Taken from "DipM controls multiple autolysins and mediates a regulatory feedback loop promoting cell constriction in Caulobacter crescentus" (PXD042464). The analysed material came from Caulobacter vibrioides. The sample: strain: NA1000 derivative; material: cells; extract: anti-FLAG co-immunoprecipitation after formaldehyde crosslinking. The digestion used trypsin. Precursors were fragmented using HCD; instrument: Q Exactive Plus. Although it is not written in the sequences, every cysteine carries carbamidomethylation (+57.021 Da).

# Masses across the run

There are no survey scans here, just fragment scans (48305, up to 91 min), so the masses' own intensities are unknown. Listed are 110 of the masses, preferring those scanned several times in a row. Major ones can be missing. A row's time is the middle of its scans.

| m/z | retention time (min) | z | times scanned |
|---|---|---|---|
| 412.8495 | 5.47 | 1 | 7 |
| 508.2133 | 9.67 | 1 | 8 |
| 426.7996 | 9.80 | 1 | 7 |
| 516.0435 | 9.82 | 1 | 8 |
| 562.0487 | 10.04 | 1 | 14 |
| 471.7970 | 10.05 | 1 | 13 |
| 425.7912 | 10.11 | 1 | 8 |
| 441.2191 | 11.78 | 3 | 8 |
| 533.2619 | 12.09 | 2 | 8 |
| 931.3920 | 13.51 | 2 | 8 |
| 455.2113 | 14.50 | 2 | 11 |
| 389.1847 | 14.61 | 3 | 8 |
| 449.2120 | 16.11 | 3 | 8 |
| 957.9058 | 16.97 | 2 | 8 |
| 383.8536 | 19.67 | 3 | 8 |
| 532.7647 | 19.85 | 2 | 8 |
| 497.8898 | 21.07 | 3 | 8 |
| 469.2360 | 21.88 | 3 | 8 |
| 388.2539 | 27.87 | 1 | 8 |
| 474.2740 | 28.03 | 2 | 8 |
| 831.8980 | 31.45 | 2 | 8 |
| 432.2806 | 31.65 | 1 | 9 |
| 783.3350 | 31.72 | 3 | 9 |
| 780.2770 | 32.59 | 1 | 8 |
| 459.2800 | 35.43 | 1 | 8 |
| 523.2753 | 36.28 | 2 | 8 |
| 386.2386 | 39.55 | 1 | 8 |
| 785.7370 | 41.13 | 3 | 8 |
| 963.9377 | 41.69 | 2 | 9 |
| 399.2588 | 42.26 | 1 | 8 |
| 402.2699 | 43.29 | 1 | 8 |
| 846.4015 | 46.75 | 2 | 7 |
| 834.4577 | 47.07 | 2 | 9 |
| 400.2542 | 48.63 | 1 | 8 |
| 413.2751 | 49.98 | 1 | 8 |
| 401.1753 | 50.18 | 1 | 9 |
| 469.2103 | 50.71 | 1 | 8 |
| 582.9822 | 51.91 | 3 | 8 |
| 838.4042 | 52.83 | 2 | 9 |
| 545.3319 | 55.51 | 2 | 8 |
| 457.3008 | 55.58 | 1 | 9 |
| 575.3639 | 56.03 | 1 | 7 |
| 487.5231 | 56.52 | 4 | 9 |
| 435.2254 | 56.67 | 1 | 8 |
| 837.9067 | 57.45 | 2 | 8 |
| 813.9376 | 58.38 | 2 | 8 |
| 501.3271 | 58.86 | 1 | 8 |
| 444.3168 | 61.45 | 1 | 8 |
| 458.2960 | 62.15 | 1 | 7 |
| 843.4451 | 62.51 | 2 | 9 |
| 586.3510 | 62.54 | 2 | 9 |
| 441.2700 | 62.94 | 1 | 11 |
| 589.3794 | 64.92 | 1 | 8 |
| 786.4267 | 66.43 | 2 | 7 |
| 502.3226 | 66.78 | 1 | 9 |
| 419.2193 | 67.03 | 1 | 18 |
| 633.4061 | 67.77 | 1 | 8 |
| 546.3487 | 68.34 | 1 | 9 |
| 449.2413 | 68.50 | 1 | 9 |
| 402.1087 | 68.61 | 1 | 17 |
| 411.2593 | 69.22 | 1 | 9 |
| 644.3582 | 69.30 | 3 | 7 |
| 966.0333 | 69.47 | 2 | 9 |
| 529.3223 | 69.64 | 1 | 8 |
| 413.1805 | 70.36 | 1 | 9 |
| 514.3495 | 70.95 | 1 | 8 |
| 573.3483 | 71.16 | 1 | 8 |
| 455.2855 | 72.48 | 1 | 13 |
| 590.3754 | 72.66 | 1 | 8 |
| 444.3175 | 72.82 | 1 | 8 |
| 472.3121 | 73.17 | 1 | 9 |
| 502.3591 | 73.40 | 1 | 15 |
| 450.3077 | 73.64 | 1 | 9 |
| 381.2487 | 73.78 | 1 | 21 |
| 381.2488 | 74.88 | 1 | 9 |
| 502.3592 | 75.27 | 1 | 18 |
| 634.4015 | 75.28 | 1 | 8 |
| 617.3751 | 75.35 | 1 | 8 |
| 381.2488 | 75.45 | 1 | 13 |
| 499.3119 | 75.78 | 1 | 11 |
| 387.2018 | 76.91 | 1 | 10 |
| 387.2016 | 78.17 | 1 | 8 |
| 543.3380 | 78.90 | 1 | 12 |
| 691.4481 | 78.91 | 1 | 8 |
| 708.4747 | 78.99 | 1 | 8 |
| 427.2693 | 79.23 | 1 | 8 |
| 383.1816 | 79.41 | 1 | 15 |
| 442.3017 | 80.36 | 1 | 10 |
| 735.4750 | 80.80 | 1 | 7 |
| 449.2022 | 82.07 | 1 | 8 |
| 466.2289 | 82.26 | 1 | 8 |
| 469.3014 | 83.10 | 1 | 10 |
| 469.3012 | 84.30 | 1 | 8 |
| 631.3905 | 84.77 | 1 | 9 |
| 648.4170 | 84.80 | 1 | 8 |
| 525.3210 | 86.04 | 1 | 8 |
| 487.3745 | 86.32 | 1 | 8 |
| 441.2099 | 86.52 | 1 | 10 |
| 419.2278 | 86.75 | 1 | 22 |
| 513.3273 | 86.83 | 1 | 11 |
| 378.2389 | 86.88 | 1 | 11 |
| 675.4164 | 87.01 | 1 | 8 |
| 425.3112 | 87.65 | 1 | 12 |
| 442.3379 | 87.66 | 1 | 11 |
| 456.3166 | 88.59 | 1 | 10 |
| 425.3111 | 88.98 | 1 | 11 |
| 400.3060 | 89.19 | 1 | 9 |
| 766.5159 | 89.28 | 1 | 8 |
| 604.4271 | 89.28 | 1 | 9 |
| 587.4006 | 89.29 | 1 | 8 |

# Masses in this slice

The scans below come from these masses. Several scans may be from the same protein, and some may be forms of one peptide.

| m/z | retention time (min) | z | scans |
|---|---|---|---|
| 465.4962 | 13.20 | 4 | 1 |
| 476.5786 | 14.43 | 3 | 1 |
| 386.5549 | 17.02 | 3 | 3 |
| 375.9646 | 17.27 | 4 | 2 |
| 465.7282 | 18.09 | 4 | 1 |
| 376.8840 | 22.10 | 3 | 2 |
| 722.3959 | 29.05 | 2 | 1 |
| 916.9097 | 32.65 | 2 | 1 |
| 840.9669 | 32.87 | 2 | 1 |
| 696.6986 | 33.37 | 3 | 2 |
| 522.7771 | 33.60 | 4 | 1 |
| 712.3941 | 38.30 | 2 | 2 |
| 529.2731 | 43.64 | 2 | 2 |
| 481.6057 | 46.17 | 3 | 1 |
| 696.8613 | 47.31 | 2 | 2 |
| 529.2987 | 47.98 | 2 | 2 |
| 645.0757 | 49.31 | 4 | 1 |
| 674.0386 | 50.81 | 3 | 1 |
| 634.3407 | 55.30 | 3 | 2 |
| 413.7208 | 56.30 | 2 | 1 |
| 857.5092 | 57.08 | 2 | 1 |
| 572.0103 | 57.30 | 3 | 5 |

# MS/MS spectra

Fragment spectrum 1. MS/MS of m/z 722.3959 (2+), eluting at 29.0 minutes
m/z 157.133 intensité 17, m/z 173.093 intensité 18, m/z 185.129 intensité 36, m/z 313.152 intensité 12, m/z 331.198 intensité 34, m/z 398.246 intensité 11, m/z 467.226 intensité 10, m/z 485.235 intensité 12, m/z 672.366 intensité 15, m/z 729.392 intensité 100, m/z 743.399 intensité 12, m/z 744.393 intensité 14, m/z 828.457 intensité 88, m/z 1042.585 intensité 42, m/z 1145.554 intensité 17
Candidate: TATGATIVGPAEVTR
Confidence: 90%
Peak assignments:
ion	m/z
y6	672.366
y7	729.392
y8	828.457
y10	1042.585
b2	173.093
b4-H2O	313.152
b6-H2O	485.235

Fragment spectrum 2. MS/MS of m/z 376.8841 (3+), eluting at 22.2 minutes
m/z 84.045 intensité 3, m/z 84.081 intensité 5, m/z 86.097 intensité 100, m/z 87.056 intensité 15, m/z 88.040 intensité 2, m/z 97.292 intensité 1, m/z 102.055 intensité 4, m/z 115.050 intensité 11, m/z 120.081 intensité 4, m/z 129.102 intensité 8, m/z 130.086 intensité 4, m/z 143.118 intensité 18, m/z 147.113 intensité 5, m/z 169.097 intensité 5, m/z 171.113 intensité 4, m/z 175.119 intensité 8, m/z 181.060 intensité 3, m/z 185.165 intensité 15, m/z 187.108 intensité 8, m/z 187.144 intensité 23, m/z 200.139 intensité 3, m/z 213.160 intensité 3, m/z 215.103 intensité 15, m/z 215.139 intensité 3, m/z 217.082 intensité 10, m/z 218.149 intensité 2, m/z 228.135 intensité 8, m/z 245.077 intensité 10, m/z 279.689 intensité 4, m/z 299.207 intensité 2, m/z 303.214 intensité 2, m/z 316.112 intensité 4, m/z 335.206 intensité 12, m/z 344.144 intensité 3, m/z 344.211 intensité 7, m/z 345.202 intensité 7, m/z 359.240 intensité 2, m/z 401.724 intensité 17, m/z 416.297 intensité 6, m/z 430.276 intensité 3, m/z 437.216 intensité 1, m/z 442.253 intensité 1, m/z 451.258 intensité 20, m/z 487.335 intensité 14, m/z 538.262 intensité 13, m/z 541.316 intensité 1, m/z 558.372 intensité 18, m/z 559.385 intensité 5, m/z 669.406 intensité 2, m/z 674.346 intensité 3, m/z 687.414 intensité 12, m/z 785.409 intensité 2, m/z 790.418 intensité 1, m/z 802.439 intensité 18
Candidate: GGLVDEAALRK
Confidence: 99%
Peak assignments:
ion	m/z
y1	147.113
y2	303.214
y3	416.297
y4	487.335
y5	558.372
y5(2+)	279.689
y6	687.414
y6(2+)	344.211
y7	802.439
y7(2+)	401.724
y8(2+)	451.258
b2	115.050
b3	228.135
y1-H2O	129.102
y1-NH3	130.086
y6-H2O	669.406
y6-H2O(2+)	335.206
y7-NH3	785.409
y8-H2O(2+)	442.253
a2	87.056
a3	200.139
int. GL-CO	143.118
int. GL	171.113
int. LV-CO	185.165
int. VD-CO	187.108
int. LV	213.160
int. VD	215.103
int. DE-CO	217.082
int. DE	245.077
int. DEA	316.112
int. VDE	344.144
immonium E-H2O	84.045
immonium K-NH3	84.081
immonium L/I	86.097
immonium D	88.040
immonium E	102.055

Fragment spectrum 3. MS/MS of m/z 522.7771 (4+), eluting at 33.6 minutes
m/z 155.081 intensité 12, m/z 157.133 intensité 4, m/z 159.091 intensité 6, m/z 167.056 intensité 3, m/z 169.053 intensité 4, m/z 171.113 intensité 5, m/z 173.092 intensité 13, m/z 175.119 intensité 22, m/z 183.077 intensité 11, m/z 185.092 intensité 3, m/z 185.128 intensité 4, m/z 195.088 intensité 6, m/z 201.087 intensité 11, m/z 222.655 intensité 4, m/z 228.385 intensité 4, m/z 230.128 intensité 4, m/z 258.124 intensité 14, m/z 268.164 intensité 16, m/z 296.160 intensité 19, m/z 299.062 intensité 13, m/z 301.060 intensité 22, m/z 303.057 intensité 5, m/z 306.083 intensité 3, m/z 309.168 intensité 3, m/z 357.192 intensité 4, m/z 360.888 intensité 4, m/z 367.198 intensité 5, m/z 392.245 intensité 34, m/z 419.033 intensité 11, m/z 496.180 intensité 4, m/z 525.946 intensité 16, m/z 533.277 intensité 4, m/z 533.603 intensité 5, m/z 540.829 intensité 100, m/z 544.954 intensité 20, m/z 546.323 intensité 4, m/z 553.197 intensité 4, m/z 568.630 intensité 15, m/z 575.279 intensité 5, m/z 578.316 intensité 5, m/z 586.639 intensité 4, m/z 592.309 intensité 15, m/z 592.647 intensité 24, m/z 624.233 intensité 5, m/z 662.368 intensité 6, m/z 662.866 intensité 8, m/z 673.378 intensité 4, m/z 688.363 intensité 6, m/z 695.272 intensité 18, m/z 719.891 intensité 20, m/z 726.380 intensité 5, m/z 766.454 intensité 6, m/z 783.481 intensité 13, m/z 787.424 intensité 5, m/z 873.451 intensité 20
Candidate: EAIAAGHDQDPSIPLELRR
Confidence: 99%
Peak assignments:
ion	m/z
y1	175.119
y3(2+)	222.655
y6	783.481
y6(2+)	392.245
y9(2+)	540.829
y9(3+)	360.888
y11(2+)	662.368
y12(2+)	719.891
y13(3+)	525.946
y14(3+)	544.954
y15(3+)	568.630
y16(3+)	592.309
b2	201.087
y6-NH3	766.454
b2-H2O	183.077
b3-H2O	296.160
b4-H2O	367.198
a2	173.092
int. AI-CO	157.133
int. PS	185.092
int. AI	185.128
int. GH	195.088
int. HDQD	496.180
y16(3+) isotope	592.647
y11(2+) isotope	662.866

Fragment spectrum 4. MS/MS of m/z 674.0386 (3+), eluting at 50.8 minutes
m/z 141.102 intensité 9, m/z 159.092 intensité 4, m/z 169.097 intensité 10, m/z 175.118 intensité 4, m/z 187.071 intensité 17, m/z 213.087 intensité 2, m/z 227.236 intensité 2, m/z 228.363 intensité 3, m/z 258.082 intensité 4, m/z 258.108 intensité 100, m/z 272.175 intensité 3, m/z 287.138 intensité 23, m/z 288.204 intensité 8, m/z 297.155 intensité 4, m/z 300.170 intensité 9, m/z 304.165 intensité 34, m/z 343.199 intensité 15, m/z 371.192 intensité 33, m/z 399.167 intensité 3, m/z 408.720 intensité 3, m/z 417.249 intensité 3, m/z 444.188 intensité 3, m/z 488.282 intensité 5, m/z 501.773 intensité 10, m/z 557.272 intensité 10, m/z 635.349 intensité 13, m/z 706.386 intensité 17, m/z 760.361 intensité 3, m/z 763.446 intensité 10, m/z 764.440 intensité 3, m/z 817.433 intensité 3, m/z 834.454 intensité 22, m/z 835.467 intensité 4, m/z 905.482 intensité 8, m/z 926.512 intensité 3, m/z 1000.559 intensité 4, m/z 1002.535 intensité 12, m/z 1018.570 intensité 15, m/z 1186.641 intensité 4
Candidate: APLLRPDAPSPAQAFAEIR
Confidence: 99%
Peak assignments:
ion	m/z
y1	175.118
y2	288.204
y3	417.249
y4	488.282
y5	635.349
y6	706.386
y7	834.454
y8	905.482
y9	1002.535
y9(2+)	501.773
y17(2+)	926.512
b2	169.097
b7	763.446
b10	1018.570
b12	1186.641
y7-NH3	817.433
y7-H2O(2+)	408.720
b10-H2O	1000.559
a2	141.102
int. PAQ	297.155

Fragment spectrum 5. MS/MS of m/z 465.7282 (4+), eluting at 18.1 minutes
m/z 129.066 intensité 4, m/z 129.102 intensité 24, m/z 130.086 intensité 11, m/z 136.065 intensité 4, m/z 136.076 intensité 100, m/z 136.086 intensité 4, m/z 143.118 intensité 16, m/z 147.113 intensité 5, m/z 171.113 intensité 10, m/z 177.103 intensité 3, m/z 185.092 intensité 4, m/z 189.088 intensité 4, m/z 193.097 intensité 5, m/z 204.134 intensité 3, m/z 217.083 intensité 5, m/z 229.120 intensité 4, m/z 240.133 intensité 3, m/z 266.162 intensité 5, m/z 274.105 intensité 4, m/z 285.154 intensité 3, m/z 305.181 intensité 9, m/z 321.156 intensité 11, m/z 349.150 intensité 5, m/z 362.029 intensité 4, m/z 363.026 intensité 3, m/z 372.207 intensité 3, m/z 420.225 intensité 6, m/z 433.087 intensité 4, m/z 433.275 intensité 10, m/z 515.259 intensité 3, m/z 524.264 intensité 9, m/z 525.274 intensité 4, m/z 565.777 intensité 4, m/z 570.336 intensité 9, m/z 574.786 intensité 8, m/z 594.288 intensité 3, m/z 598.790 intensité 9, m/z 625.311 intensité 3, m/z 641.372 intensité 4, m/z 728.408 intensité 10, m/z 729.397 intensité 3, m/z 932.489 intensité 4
Candidate: VAGGYYTTDGFSAHKTGK
Confidence: 99%
Peak assignments:
ion	m/z
y1	147.113
y2	204.134
y3	305.181
y4	433.275
y5	570.336
y6	641.372
y7	728.408
y9	932.489
y10(2+)	524.264
y11(2+)	574.786
y12(2+)	625.311
b2	171.113
b4	285.154
y1-H2O	129.102
y1-NH3	130.086
y10-H2O(2+)	515.259
y11-H2O(2+)	565.777
a2	143.118
int. AG	129.066
int. TD-CO	189.088
int. TD	217.083
int. HK	266.162
int. TDG	274.105
int. AGGY	349.150
immonium Y	136.076

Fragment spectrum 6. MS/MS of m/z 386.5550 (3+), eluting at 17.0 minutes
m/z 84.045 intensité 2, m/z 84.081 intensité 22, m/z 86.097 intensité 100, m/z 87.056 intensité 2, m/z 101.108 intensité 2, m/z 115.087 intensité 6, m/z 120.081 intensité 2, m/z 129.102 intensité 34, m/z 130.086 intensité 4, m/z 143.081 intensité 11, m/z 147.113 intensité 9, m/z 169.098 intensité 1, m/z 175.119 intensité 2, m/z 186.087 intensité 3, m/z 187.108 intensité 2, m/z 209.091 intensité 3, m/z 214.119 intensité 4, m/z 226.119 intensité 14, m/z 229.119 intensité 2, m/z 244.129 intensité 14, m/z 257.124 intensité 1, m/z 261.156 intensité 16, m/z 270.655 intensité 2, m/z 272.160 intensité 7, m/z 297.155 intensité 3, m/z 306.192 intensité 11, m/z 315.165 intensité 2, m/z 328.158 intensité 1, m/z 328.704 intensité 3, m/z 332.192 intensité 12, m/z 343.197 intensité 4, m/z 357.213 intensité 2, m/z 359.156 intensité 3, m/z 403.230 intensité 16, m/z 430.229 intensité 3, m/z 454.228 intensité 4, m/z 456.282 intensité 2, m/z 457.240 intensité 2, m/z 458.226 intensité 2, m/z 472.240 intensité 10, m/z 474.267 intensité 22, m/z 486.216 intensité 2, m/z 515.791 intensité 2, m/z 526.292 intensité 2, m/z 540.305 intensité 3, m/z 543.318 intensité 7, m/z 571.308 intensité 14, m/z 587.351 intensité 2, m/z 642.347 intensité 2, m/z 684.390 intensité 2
Candidate: LDKDVIAAANK
Confidence: 99%
Peak assignments:
ion	m/z
y1	147.113
y2	261.156
y3	332.192
y4	403.230
y5	474.267
y6	587.351
b2	229.119
b3	357.213
b4	472.240
b5	571.308
b6	684.390
y1-H2O	129.102
y1-NH3	130.086
y2-NH3	244.129
y3-NH3	315.165
y5-NH3	457.240
b4-H2O	454.228
int. AA-CO	115.087
int. AA	143.081
int. AN	186.087
int. AAA	214.119
int. AAN	257.124
int. KDV	343.197
int. DKD	359.156
int. KDVI	456.282
int. DKDV	458.226
immonium K-NH3	84.081
immonium L/I	86.097
immonium N	87.056
immonium K	101.108

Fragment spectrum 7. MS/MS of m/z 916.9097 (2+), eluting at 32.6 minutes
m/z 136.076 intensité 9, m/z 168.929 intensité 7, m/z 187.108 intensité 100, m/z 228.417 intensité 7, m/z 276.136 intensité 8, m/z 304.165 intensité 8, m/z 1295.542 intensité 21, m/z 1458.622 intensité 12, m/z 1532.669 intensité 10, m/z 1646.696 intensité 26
Candidate: VGFAYTDTDRENYNPA
Confidence: 90%
Peak assignments:
ion	m/z
y2	187.108
y11	1295.542
y12	1458.622
b3	304.165
b13	1532.669
b14	1646.696
int. GFA	276.136
immonium Y	136.076

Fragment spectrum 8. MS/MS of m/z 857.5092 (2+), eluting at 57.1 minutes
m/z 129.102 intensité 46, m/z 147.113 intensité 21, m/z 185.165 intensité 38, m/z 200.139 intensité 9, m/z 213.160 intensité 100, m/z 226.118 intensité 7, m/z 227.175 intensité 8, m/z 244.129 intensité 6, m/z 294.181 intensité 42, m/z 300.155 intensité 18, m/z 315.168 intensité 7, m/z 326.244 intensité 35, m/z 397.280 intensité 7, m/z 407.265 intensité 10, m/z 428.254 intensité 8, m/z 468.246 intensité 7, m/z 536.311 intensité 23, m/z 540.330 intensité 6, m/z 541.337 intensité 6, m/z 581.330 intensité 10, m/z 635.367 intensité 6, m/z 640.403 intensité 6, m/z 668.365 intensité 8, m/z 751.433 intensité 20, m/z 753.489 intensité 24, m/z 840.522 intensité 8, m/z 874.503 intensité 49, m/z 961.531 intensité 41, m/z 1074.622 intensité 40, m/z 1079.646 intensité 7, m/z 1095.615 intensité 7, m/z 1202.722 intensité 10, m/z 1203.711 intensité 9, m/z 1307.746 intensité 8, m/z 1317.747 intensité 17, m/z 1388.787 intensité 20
Candidate: VLIADKLSPAAVEIFK
Confidence: 99%
Peak assignments:
ion	m/z
y1	147.113
y2	294.181
y3	407.265
y4	536.311
y5	635.367
y8	874.503
y9	961.531
y10	1074.622
y11	1202.722
y12	1317.747
y13	1388.787
y14(2+)	751.433
b2	213.160
b3	326.244
b4	397.280
b6	640.403
b7	753.489
b8	840.522
b11	1079.646
b11(2+)	540.330
b13	1307.746
y1-H2O	129.102
a2	185.165
int. LI	227.175
int. DK	244.129
int. IAD	300.155
int. ADK	315.168
int. IADK	428.254
int. PAAVE	468.246
int. PAAVEI	581.330

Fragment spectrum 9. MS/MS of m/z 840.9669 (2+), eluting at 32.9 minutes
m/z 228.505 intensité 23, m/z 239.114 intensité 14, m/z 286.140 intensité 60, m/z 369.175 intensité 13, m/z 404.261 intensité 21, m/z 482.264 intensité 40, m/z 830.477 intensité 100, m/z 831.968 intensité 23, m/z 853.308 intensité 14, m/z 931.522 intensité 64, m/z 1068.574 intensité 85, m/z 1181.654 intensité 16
Candidate: ADVITLHTPLTDKTR
Confidence: 90%
Peak assignments:
ion	m/z
y3	404.261
y7	830.477
y8	931.522
y9	1068.574
y10	1181.654
b3	286.140
b5-H2O	482.264
precursor-H2O(2+)	831.968
int. HT	239.114

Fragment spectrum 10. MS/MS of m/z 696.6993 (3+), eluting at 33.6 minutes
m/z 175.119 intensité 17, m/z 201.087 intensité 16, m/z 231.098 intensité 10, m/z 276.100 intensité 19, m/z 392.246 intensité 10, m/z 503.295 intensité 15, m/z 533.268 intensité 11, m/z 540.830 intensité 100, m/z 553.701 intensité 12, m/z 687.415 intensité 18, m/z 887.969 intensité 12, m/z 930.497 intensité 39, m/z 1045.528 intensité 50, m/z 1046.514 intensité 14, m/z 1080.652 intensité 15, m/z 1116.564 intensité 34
Same neutral mass as scan 3, at another charge and at about the same time. Recurring here: scan 3's b2, y1, y6(2+) and y9(2+).
Candidate: EAIAAGHDQDPSIPLELRR
Confidence: 90%
Peak assignments:
ion	m/z
y1	175.119
y6(2+)	392.246
y9	1080.652
y9(2+)	540.830
y16(2+)	887.969
b2	201.087

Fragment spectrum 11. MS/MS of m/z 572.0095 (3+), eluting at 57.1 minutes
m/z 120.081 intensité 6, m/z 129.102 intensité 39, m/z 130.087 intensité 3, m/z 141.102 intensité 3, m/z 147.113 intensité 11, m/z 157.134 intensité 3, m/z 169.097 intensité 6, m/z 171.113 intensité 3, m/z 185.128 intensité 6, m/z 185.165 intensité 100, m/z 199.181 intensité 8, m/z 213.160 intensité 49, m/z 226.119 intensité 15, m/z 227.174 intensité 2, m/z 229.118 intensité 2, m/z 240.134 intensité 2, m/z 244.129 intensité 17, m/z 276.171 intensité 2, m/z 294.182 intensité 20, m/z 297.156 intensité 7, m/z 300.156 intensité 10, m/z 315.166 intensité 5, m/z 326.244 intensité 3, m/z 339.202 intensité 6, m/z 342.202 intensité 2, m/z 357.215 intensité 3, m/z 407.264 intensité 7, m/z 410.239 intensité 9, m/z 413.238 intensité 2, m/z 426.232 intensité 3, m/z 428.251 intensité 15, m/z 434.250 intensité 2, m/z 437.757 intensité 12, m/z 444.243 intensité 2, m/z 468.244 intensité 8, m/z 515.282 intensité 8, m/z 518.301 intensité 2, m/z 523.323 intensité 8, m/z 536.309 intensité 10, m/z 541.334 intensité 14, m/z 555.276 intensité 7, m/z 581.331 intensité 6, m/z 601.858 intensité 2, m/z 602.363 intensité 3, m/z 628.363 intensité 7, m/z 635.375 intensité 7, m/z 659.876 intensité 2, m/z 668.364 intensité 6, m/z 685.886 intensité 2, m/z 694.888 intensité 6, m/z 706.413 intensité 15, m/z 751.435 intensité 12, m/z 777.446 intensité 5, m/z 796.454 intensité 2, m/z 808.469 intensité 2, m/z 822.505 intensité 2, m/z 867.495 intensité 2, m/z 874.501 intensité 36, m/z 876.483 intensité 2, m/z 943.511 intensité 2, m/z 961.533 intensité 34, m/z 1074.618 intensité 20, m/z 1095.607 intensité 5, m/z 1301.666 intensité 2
Same neutral mass as scan 8, in a different charge state and at about the same time. Shared peaks include scan 8's y2, y3, y4, y5, y8, y9, y10 and y14(2+).
Candidate: VLIADKLSPAAVEIFK
Confidence: 99%
Peak assignments:
ion	m/z
y1	147.113
y2	294.182
y3	407.264
y4	536.309
y5	635.375
y6	706.413
y7	777.446
y8	874.501
y8(2+)	437.757
y9	961.533
y10	1074.618
y11(2+)	601.858
y13(2+)	694.888
y14(2+)	751.435
b2	213.160
b3	326.244
y1-H2O	129.102
y1-NH3	130.087
y2-H2O	276.171
y4-H2O	518.301
y13-H2O(2+)	685.886
b8-H2O	822.505
a2	185.165
int. PA-CO	141.102
int. IA-CO	157.134
int. PA	169.097
int. AV	171.113
int. IA	185.128
int. LI-CO	199.181
int. LI	227.174
int. VE	229.118
int. PAA	240.134
int. DK	244.129
int. IAD	300.156
int. ADK	315.166
int. PAAV	339.202
int. VEI	342.202
int. DKL	357.215
int. LIAD	413.238
int. IADK	428.251
int. DKLS	444.243
int. PAAVE	468.244
int. PAAVEI	581.331
immonium F	120.081
y11(2+) isotope	602.363

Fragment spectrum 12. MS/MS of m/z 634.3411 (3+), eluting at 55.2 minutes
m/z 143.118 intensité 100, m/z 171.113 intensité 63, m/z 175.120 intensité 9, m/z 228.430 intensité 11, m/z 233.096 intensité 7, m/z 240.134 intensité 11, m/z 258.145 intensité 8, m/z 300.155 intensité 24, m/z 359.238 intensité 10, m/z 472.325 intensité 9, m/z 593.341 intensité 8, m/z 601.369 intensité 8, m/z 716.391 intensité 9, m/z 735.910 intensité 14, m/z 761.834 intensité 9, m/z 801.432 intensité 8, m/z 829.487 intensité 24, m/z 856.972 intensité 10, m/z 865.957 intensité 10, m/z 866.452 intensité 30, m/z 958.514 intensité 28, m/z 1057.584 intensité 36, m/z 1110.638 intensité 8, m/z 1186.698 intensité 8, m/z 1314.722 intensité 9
Candidate: AVEMGVEKVELDELLAR
Confidence: 99%
Peak assignments:
ion	m/z
y1	175.120
y3	359.238
y4	472.325
y5	601.369
y6	716.391
y7	829.487
y8	958.514
y9	1057.584
y10(2+)	593.341
y11	1314.722
y13(2+)	735.910
y14(2+)	801.432
y15(2+)	865.957
b2	171.113
b3	300.155
a2	143.118
int. EK-H2O	240.134
int. EK	258.145

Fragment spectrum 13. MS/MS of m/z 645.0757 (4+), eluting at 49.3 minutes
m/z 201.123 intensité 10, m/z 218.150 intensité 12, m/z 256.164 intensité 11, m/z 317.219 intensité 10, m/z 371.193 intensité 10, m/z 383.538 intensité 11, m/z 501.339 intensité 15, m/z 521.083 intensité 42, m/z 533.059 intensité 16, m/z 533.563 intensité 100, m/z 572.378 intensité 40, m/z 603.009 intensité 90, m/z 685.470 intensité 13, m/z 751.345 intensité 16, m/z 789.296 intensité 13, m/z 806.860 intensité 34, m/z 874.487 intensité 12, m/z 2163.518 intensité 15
Candidate: ETGM(+15.99)PHGVIAHSPDGQFDLAALVAK
Confidence: 60%
Peak assignments:
ion	m/z
y2	218.150
y3	317.219
y5	501.339
y6	572.378
y7	685.470
y2-NH3	201.123
b16-H2O(2+)	806.860
int. LAA	256.164
int. DLAA	371.193

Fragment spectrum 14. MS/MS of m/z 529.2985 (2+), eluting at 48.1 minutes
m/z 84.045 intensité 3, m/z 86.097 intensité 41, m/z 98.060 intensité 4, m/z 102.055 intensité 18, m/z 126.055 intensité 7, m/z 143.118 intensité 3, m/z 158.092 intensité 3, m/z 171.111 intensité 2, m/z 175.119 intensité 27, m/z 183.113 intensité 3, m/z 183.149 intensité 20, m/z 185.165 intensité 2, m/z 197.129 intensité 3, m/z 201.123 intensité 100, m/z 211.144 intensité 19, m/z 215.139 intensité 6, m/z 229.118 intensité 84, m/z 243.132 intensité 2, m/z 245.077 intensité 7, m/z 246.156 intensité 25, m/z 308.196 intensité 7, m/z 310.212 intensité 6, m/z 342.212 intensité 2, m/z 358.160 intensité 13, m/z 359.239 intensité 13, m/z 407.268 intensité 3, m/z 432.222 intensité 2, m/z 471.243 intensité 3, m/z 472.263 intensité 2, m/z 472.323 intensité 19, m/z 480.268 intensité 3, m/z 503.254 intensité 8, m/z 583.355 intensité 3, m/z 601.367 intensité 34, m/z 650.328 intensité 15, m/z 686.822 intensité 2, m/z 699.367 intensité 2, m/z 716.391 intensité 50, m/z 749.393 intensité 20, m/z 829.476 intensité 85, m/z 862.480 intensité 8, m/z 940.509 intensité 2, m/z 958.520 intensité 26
Compared with scan 12, this peptide measures about 843.42 Da lighter. Recurring here: that scan's y1, y3, y4, y5, y6, y7 and y8.
Candidate: VELDELLAR
Confidence: 99%
Peak assignments:
ion	m/z
y1	175.119
y2	246.156
y3	359.239
y4	472.323
y5	601.367
y6	716.391
y7	829.476
y8	958.520
b2	229.118
y1-NH3	158.092
y3-NH3	342.212
y5-H2O	583.355
y8-H2O	940.509
a2	201.123
int. EL-CO	215.139
int. EL	243.132
int. DE	245.077
int. ELD	358.160
int. LDEL	471.243
immonium E-H2O	84.045
immonium L/I	86.097
immonium E	102.055

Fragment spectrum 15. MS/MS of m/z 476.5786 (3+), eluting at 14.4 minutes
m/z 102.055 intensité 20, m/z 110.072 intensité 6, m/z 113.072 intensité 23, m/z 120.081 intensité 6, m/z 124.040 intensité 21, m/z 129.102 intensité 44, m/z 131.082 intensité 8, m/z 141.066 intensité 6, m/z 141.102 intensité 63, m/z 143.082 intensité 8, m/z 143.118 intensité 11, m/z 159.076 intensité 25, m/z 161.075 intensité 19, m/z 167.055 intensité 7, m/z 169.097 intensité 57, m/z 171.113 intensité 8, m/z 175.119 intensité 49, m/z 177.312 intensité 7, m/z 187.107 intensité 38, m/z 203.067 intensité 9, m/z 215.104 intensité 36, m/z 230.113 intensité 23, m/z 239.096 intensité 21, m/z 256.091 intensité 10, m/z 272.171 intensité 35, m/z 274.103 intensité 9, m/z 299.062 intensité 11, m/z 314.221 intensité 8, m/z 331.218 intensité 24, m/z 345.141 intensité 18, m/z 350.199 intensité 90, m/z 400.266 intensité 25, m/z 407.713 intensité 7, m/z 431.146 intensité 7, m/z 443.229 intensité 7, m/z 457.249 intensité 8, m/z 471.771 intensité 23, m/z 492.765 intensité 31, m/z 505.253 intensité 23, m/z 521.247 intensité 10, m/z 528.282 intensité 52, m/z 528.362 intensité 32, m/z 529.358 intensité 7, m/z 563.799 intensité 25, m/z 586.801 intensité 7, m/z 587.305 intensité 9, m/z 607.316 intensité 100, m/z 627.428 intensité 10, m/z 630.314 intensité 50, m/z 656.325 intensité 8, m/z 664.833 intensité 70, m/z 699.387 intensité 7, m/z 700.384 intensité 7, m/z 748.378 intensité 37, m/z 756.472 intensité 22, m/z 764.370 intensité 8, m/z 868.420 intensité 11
Candidate: VDSAAVADAAPERR
Confidence: 99%
Peak assignments:
ion	m/z
y1	175.119
y2	331.218
y6	699.387
y6(2+)	350.199
y7(2+)	407.713
y8(2+)	443.229
y9(2+)	492.765
y10(2+)	528.282
y11(2+)	563.799
y12(2+)	607.316
y13(2+)	664.833
b2	215.104
y8-NH3	868.420
y13-NH3(2+)	656.325
a2	187.107
int. SA-CO	131.082
int. SA-H2O	141.066
int. AP-CO	141.102
int. AA	143.082
int. AV-CO	143.118
int. SA	159.076
int. AP	169.097
int. AV	171.113
int. DS	203.067
int. SAA	230.113
int. DSA-H2O	256.091
int. DSA	274.103
int. DSAA	345.141
immonium E	102.055

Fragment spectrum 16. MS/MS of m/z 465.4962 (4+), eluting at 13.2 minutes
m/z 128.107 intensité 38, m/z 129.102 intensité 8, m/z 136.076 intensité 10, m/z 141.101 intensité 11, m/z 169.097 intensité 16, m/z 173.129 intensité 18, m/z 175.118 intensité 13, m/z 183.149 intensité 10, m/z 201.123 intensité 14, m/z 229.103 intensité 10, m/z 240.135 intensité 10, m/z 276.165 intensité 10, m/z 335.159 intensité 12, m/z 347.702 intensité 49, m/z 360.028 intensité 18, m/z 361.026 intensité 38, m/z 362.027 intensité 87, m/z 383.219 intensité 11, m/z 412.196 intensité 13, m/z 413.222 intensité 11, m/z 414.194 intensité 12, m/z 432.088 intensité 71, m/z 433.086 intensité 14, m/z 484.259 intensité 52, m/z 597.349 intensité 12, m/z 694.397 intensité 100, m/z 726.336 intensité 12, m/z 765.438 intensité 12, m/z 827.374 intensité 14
Candidate: VTGPYRHDPAAPIAHTR
Confidence: 99%
Peak assignments:
ion	m/z
y1	175.118
y2	276.165
y3	413.222
y4	484.259
y5	597.349
y6	694.397
y6(2+)	347.702
y7	765.438
y7(2+)	383.219
b2	201.123
b3-H2O	240.135
a2	173.129
int. PA-CO	141.101
int. PA	169.097
immonium Y	136.076

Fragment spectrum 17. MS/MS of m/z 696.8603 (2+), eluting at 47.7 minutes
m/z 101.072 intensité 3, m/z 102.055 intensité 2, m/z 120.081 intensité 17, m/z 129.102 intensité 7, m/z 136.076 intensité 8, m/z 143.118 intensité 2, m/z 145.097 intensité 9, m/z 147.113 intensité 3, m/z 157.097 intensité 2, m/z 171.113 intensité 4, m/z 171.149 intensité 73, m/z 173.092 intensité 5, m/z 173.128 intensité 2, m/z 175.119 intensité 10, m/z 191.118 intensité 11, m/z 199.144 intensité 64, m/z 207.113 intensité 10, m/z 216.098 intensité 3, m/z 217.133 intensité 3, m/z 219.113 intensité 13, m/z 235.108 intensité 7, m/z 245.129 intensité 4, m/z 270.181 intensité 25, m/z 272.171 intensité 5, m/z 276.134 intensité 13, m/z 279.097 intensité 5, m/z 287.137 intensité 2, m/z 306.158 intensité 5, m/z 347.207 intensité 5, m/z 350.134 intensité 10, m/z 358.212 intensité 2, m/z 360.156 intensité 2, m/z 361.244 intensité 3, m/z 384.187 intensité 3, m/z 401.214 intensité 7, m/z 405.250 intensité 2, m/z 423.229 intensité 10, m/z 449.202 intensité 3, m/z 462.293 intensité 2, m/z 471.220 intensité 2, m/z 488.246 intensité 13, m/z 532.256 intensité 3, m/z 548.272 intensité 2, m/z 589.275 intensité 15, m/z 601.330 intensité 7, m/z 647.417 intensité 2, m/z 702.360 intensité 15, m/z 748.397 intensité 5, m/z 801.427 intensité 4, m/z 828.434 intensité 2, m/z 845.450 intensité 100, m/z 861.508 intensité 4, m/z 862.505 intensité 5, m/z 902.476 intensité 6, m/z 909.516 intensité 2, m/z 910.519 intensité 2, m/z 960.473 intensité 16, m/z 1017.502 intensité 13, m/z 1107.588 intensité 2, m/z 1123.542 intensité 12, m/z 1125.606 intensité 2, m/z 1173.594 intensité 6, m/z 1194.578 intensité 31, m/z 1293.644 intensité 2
Candidate: VVAYDPFLSPER
Confidence: 99%
Peak assignments:
ion	m/z
y1	175.119
y3	401.214
y4	488.246
y5	601.330
y6	748.397
y7	845.450
y7(2+)	423.229
y8	960.473
y9	1123.542
y10	1194.578
y11	1293.644
b2	199.144
b3	270.181
b5	548.272
y2-NH3	287.137
y3-NH3	384.187
y4-NH3	471.220
y10-NH3(2+)	589.275
a2	171.149
int. VA-CO	143.118
int. VA	171.113
int. AY-CO	207.113
int. PF-CO	217.133
int. AY	235.108
int. PF	245.129
int. YD	279.097
int. AYD	350.134
int. PFL	358.212
int. DPF	360.156
int. VAYD	449.202
immonium E	102.055
immonium F	120.081
immonium Y	136.076
Probable second peptide in the scan: TAGLRPLAEGGTVSQALTTLK [z=3] - y1 147.113, b2 173.092, y3 361.244, y4 462.293, y8 861.508, b9 909.516

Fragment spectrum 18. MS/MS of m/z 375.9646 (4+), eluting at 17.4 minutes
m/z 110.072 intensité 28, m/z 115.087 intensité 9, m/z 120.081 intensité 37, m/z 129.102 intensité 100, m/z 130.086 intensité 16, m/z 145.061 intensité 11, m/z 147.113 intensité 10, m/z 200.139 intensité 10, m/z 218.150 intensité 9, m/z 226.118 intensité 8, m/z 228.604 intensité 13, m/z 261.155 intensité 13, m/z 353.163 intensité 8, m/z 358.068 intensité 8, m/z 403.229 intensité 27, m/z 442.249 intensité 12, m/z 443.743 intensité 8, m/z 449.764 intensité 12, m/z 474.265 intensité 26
Compared with scan 6, this peptide measures about 343.19 Da heavier. Recurring here: scan 6's y1, y2, y4 and y5.
Candidate: SGAKLDKDVIAAANK
Confidence: 90%
Peak assignments:
ion	m/z
y1	147.113
y2	261.155
y4	403.229
y5	474.265
b2	145.061
y1-H2O	129.102
y1-NH3	130.086

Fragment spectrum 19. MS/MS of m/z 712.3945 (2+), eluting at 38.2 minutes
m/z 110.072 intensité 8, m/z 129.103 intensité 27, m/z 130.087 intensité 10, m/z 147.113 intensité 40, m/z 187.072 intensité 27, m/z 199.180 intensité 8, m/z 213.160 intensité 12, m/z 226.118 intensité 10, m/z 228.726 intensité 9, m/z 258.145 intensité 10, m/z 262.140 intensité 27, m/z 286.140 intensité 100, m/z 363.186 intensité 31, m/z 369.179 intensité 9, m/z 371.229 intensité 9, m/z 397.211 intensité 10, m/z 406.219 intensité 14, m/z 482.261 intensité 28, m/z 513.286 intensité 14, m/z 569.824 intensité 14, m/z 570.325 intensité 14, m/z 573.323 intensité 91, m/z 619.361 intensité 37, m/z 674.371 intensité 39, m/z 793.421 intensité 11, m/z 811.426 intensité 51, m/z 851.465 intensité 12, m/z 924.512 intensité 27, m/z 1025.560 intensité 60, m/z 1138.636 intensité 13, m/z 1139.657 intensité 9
Relative to scan 9, this peptide measures about 257.14 Da lighter. The peaks in common include scan 9's b3. Shifted by that mass: that scan's y3 to 147.113 (y1 here), y7 to 573.323 (y5 here), y8 to 674.371 (y6 here), y9 to 811.426 (y7 here), y10 to 924.512 (y8 here).
Candidate: ADVITLHTPLTDK
Confidence: 99%
Peak assignments:
ion	m/z
y1	147.113
y2	262.140
y3	363.186
y5	573.323
y6	674.371
y7	811.426
y7(2+)	406.219
y8	924.512
y9	1025.560
y9(2+)	513.286
y10	1138.636
y10(2+)	569.824
y11(2+)	619.361
b2	187.072
b3	286.140
b8	851.465
y1-H2O	129.103
y1-NH3	130.087
y7-H2O	793.421
y7-H2O(2+)	397.211
b5-H2O	482.261
a3	258.145
int. VI	213.160
immonium H	110.072
y10(2+) isotope	570.325

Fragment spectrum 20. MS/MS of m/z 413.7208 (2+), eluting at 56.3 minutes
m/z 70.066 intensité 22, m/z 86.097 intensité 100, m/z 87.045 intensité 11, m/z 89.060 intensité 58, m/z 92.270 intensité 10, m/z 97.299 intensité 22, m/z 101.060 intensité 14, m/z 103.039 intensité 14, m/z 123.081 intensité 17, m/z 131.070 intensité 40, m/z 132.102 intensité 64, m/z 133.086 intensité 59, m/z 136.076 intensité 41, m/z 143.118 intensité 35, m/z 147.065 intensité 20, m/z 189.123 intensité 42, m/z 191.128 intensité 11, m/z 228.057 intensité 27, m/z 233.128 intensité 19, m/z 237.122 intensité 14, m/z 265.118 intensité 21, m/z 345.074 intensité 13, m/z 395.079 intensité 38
Candidate: TYLPYGL
Confidence: 90%
Peak assignments:
ion	m/z
y1	132.102
y2	189.123
b2	265.118
a2	237.122
immonium P	70.066
immonium L/I	86.097
immonium Y	136.076

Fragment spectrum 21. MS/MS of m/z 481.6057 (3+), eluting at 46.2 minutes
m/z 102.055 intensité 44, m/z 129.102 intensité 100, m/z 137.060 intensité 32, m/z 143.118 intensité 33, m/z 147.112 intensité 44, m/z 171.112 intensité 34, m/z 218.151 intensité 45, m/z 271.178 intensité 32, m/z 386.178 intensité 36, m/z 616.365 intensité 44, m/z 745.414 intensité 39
Candidate: AKAWAGLEGLDLAK
Confidence: 90%
Peak assignments:
ion	m/z
y1	147.112
y2	218.151
y6	616.365
y7	745.414
b3	271.178
y1-H2O	129.102
int. GL-CO	143.118
int. GL	171.112
immonium E	102.055

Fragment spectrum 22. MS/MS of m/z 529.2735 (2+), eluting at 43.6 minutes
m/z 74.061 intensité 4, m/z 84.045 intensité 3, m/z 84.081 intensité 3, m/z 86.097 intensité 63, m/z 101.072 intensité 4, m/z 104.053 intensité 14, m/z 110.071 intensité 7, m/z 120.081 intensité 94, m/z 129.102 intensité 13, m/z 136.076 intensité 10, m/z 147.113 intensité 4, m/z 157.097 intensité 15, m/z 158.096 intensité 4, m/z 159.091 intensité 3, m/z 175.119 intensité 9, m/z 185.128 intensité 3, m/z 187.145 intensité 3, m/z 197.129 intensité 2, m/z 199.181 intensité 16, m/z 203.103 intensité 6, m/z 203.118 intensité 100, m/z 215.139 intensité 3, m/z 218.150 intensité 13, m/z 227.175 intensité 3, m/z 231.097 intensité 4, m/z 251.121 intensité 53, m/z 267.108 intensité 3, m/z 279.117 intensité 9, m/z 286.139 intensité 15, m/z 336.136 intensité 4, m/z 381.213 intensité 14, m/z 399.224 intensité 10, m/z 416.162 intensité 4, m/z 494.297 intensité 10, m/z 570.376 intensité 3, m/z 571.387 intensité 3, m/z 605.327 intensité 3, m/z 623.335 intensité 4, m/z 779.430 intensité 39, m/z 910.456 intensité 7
Candidate: FMGVELYAK
Confidence: 99%
Peak assignments:
ion	m/z
y1	147.113
y2	218.150
y3	381.213
y4	494.297
y5	623.335
y7	779.430
b2	279.117
b3	336.136
y1-H2O	129.102
y5-H2O	605.327
a2	251.121
int. GV	157.097
int. GVE	286.139
int. GVEL	399.224
immonium E-H2O	84.045
immonium K-NH3	84.081
immonium L/I	86.097
immonium M	104.053
immonium F	120.081
immonium Y	136.076

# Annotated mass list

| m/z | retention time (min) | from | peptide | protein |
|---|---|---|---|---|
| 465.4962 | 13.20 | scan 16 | VTGPYRHDPAAPIAHTR | 5-methylcytosine-specific restriction enzyme MRR (A0A0H3C4A5) |
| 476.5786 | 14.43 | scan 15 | VDSAAVADAAPERR | DctA-YdbH superfamily protein (A0A0H3CCS4) |
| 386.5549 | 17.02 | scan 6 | LDKDVIAAANK | D-3-phosphoglycerate dehydrogenase (A0A0H3CCT7) |
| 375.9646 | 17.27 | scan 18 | SGAKLDKDVIAAANK | D-3-phosphoglycerate dehydrogenase (A0A0H3CCT7) |
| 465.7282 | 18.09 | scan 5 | VAGGYYTTDGFSAHKTGK | Vitamin B12 receptor (A0A0H3C7I0) |
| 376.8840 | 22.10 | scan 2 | GGLVDEAALRK | D-3-phosphoglycerate dehydrogenase (A0A0H3CCT7) |
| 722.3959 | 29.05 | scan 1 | TATGATIVGPAEVTR | gloB |
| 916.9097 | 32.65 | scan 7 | VGFAYTDTDRENYNPA | Vitamin B12 receptor (A0A0H3C7I0) |
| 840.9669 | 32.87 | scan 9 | ADVITLHTPLTDKTR | D-3-phosphoglycerate dehydrogenase (A0A0H3CCT7) |
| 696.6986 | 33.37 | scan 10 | EAIAAGHDQDPSIPLELRR | DUF924 domain-containing protein (A0A0H3CA39) |
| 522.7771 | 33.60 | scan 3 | EAIAAGHDQDPSIPLELRR | DUF924 domain-containing protein (A0A0H3CA39) |
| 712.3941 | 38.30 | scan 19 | ADVITLHTPLTDK | D-3-phosphoglycerate dehydrogenase (A0A0H3CCT7) |
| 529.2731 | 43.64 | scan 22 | FMGVELYAK | D-3-phosphoglycerate dehydrogenase (A0A0H3CCT7) |
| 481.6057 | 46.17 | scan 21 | AKAWAGLEGLDLAK | carA |
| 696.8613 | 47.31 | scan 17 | VVAYDPFLSPER | D-3-phosphoglycerate dehydrogenase (A0A0H3CCT7) |
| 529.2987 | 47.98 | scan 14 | VELDELLAR | D-3-phosphoglycerate dehydrogenase (A0A0H3CCT7) |
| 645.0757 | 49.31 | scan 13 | ETGM(+15.99)PHGVIAHSPDGQFDLAALVAK (uncertain) | carA, if the peptide is right |
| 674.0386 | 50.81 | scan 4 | APLLRPDAPSPAQAFAEIR | gloB |
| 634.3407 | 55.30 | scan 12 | AVEMGVEKVELDELLAR | D-3-phosphoglycerate dehydrogenase (A0A0H3CCT7) |
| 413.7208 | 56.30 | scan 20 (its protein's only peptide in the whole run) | TYLPYGL | rpmI (rests on one peptide) |
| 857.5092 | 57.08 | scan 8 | VLIADKLSPAAVEIFK | D-3-phosphoglycerate dehydrogenase (A0A0H3CCT7) |
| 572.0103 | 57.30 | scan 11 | VLIADKLSPAAVEIFK | D-3-phosphoglycerate dehydrogenase (A0A0H3CCT7) |

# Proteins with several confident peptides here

- Scans 1 and 4: 2 peptides of Hydroxyacylglutathione hydrolase (gloB, A0A0H3C4Z8). These scans cover residues 70-84 and 223-241 of its 249 residues.
- Scans 2, 6, 8, 9, 11, 12, 14, 17, 18, 19 and 22: 10 peptides of D-3-phosphoglycerate dehydrogenase (CCNA_03322, A0A0H3CCT7). These scans cover residues 6-21, 52-66, 135-143, 168-211 and 234-244 of its 526 residues.
- Scans 5 and 7: 2 peptides of Vitamin B12 receptor (CCNA_01826, A0A0H3C7I0). These scans cover residues 206-223 and 295-310 of its 650 residues.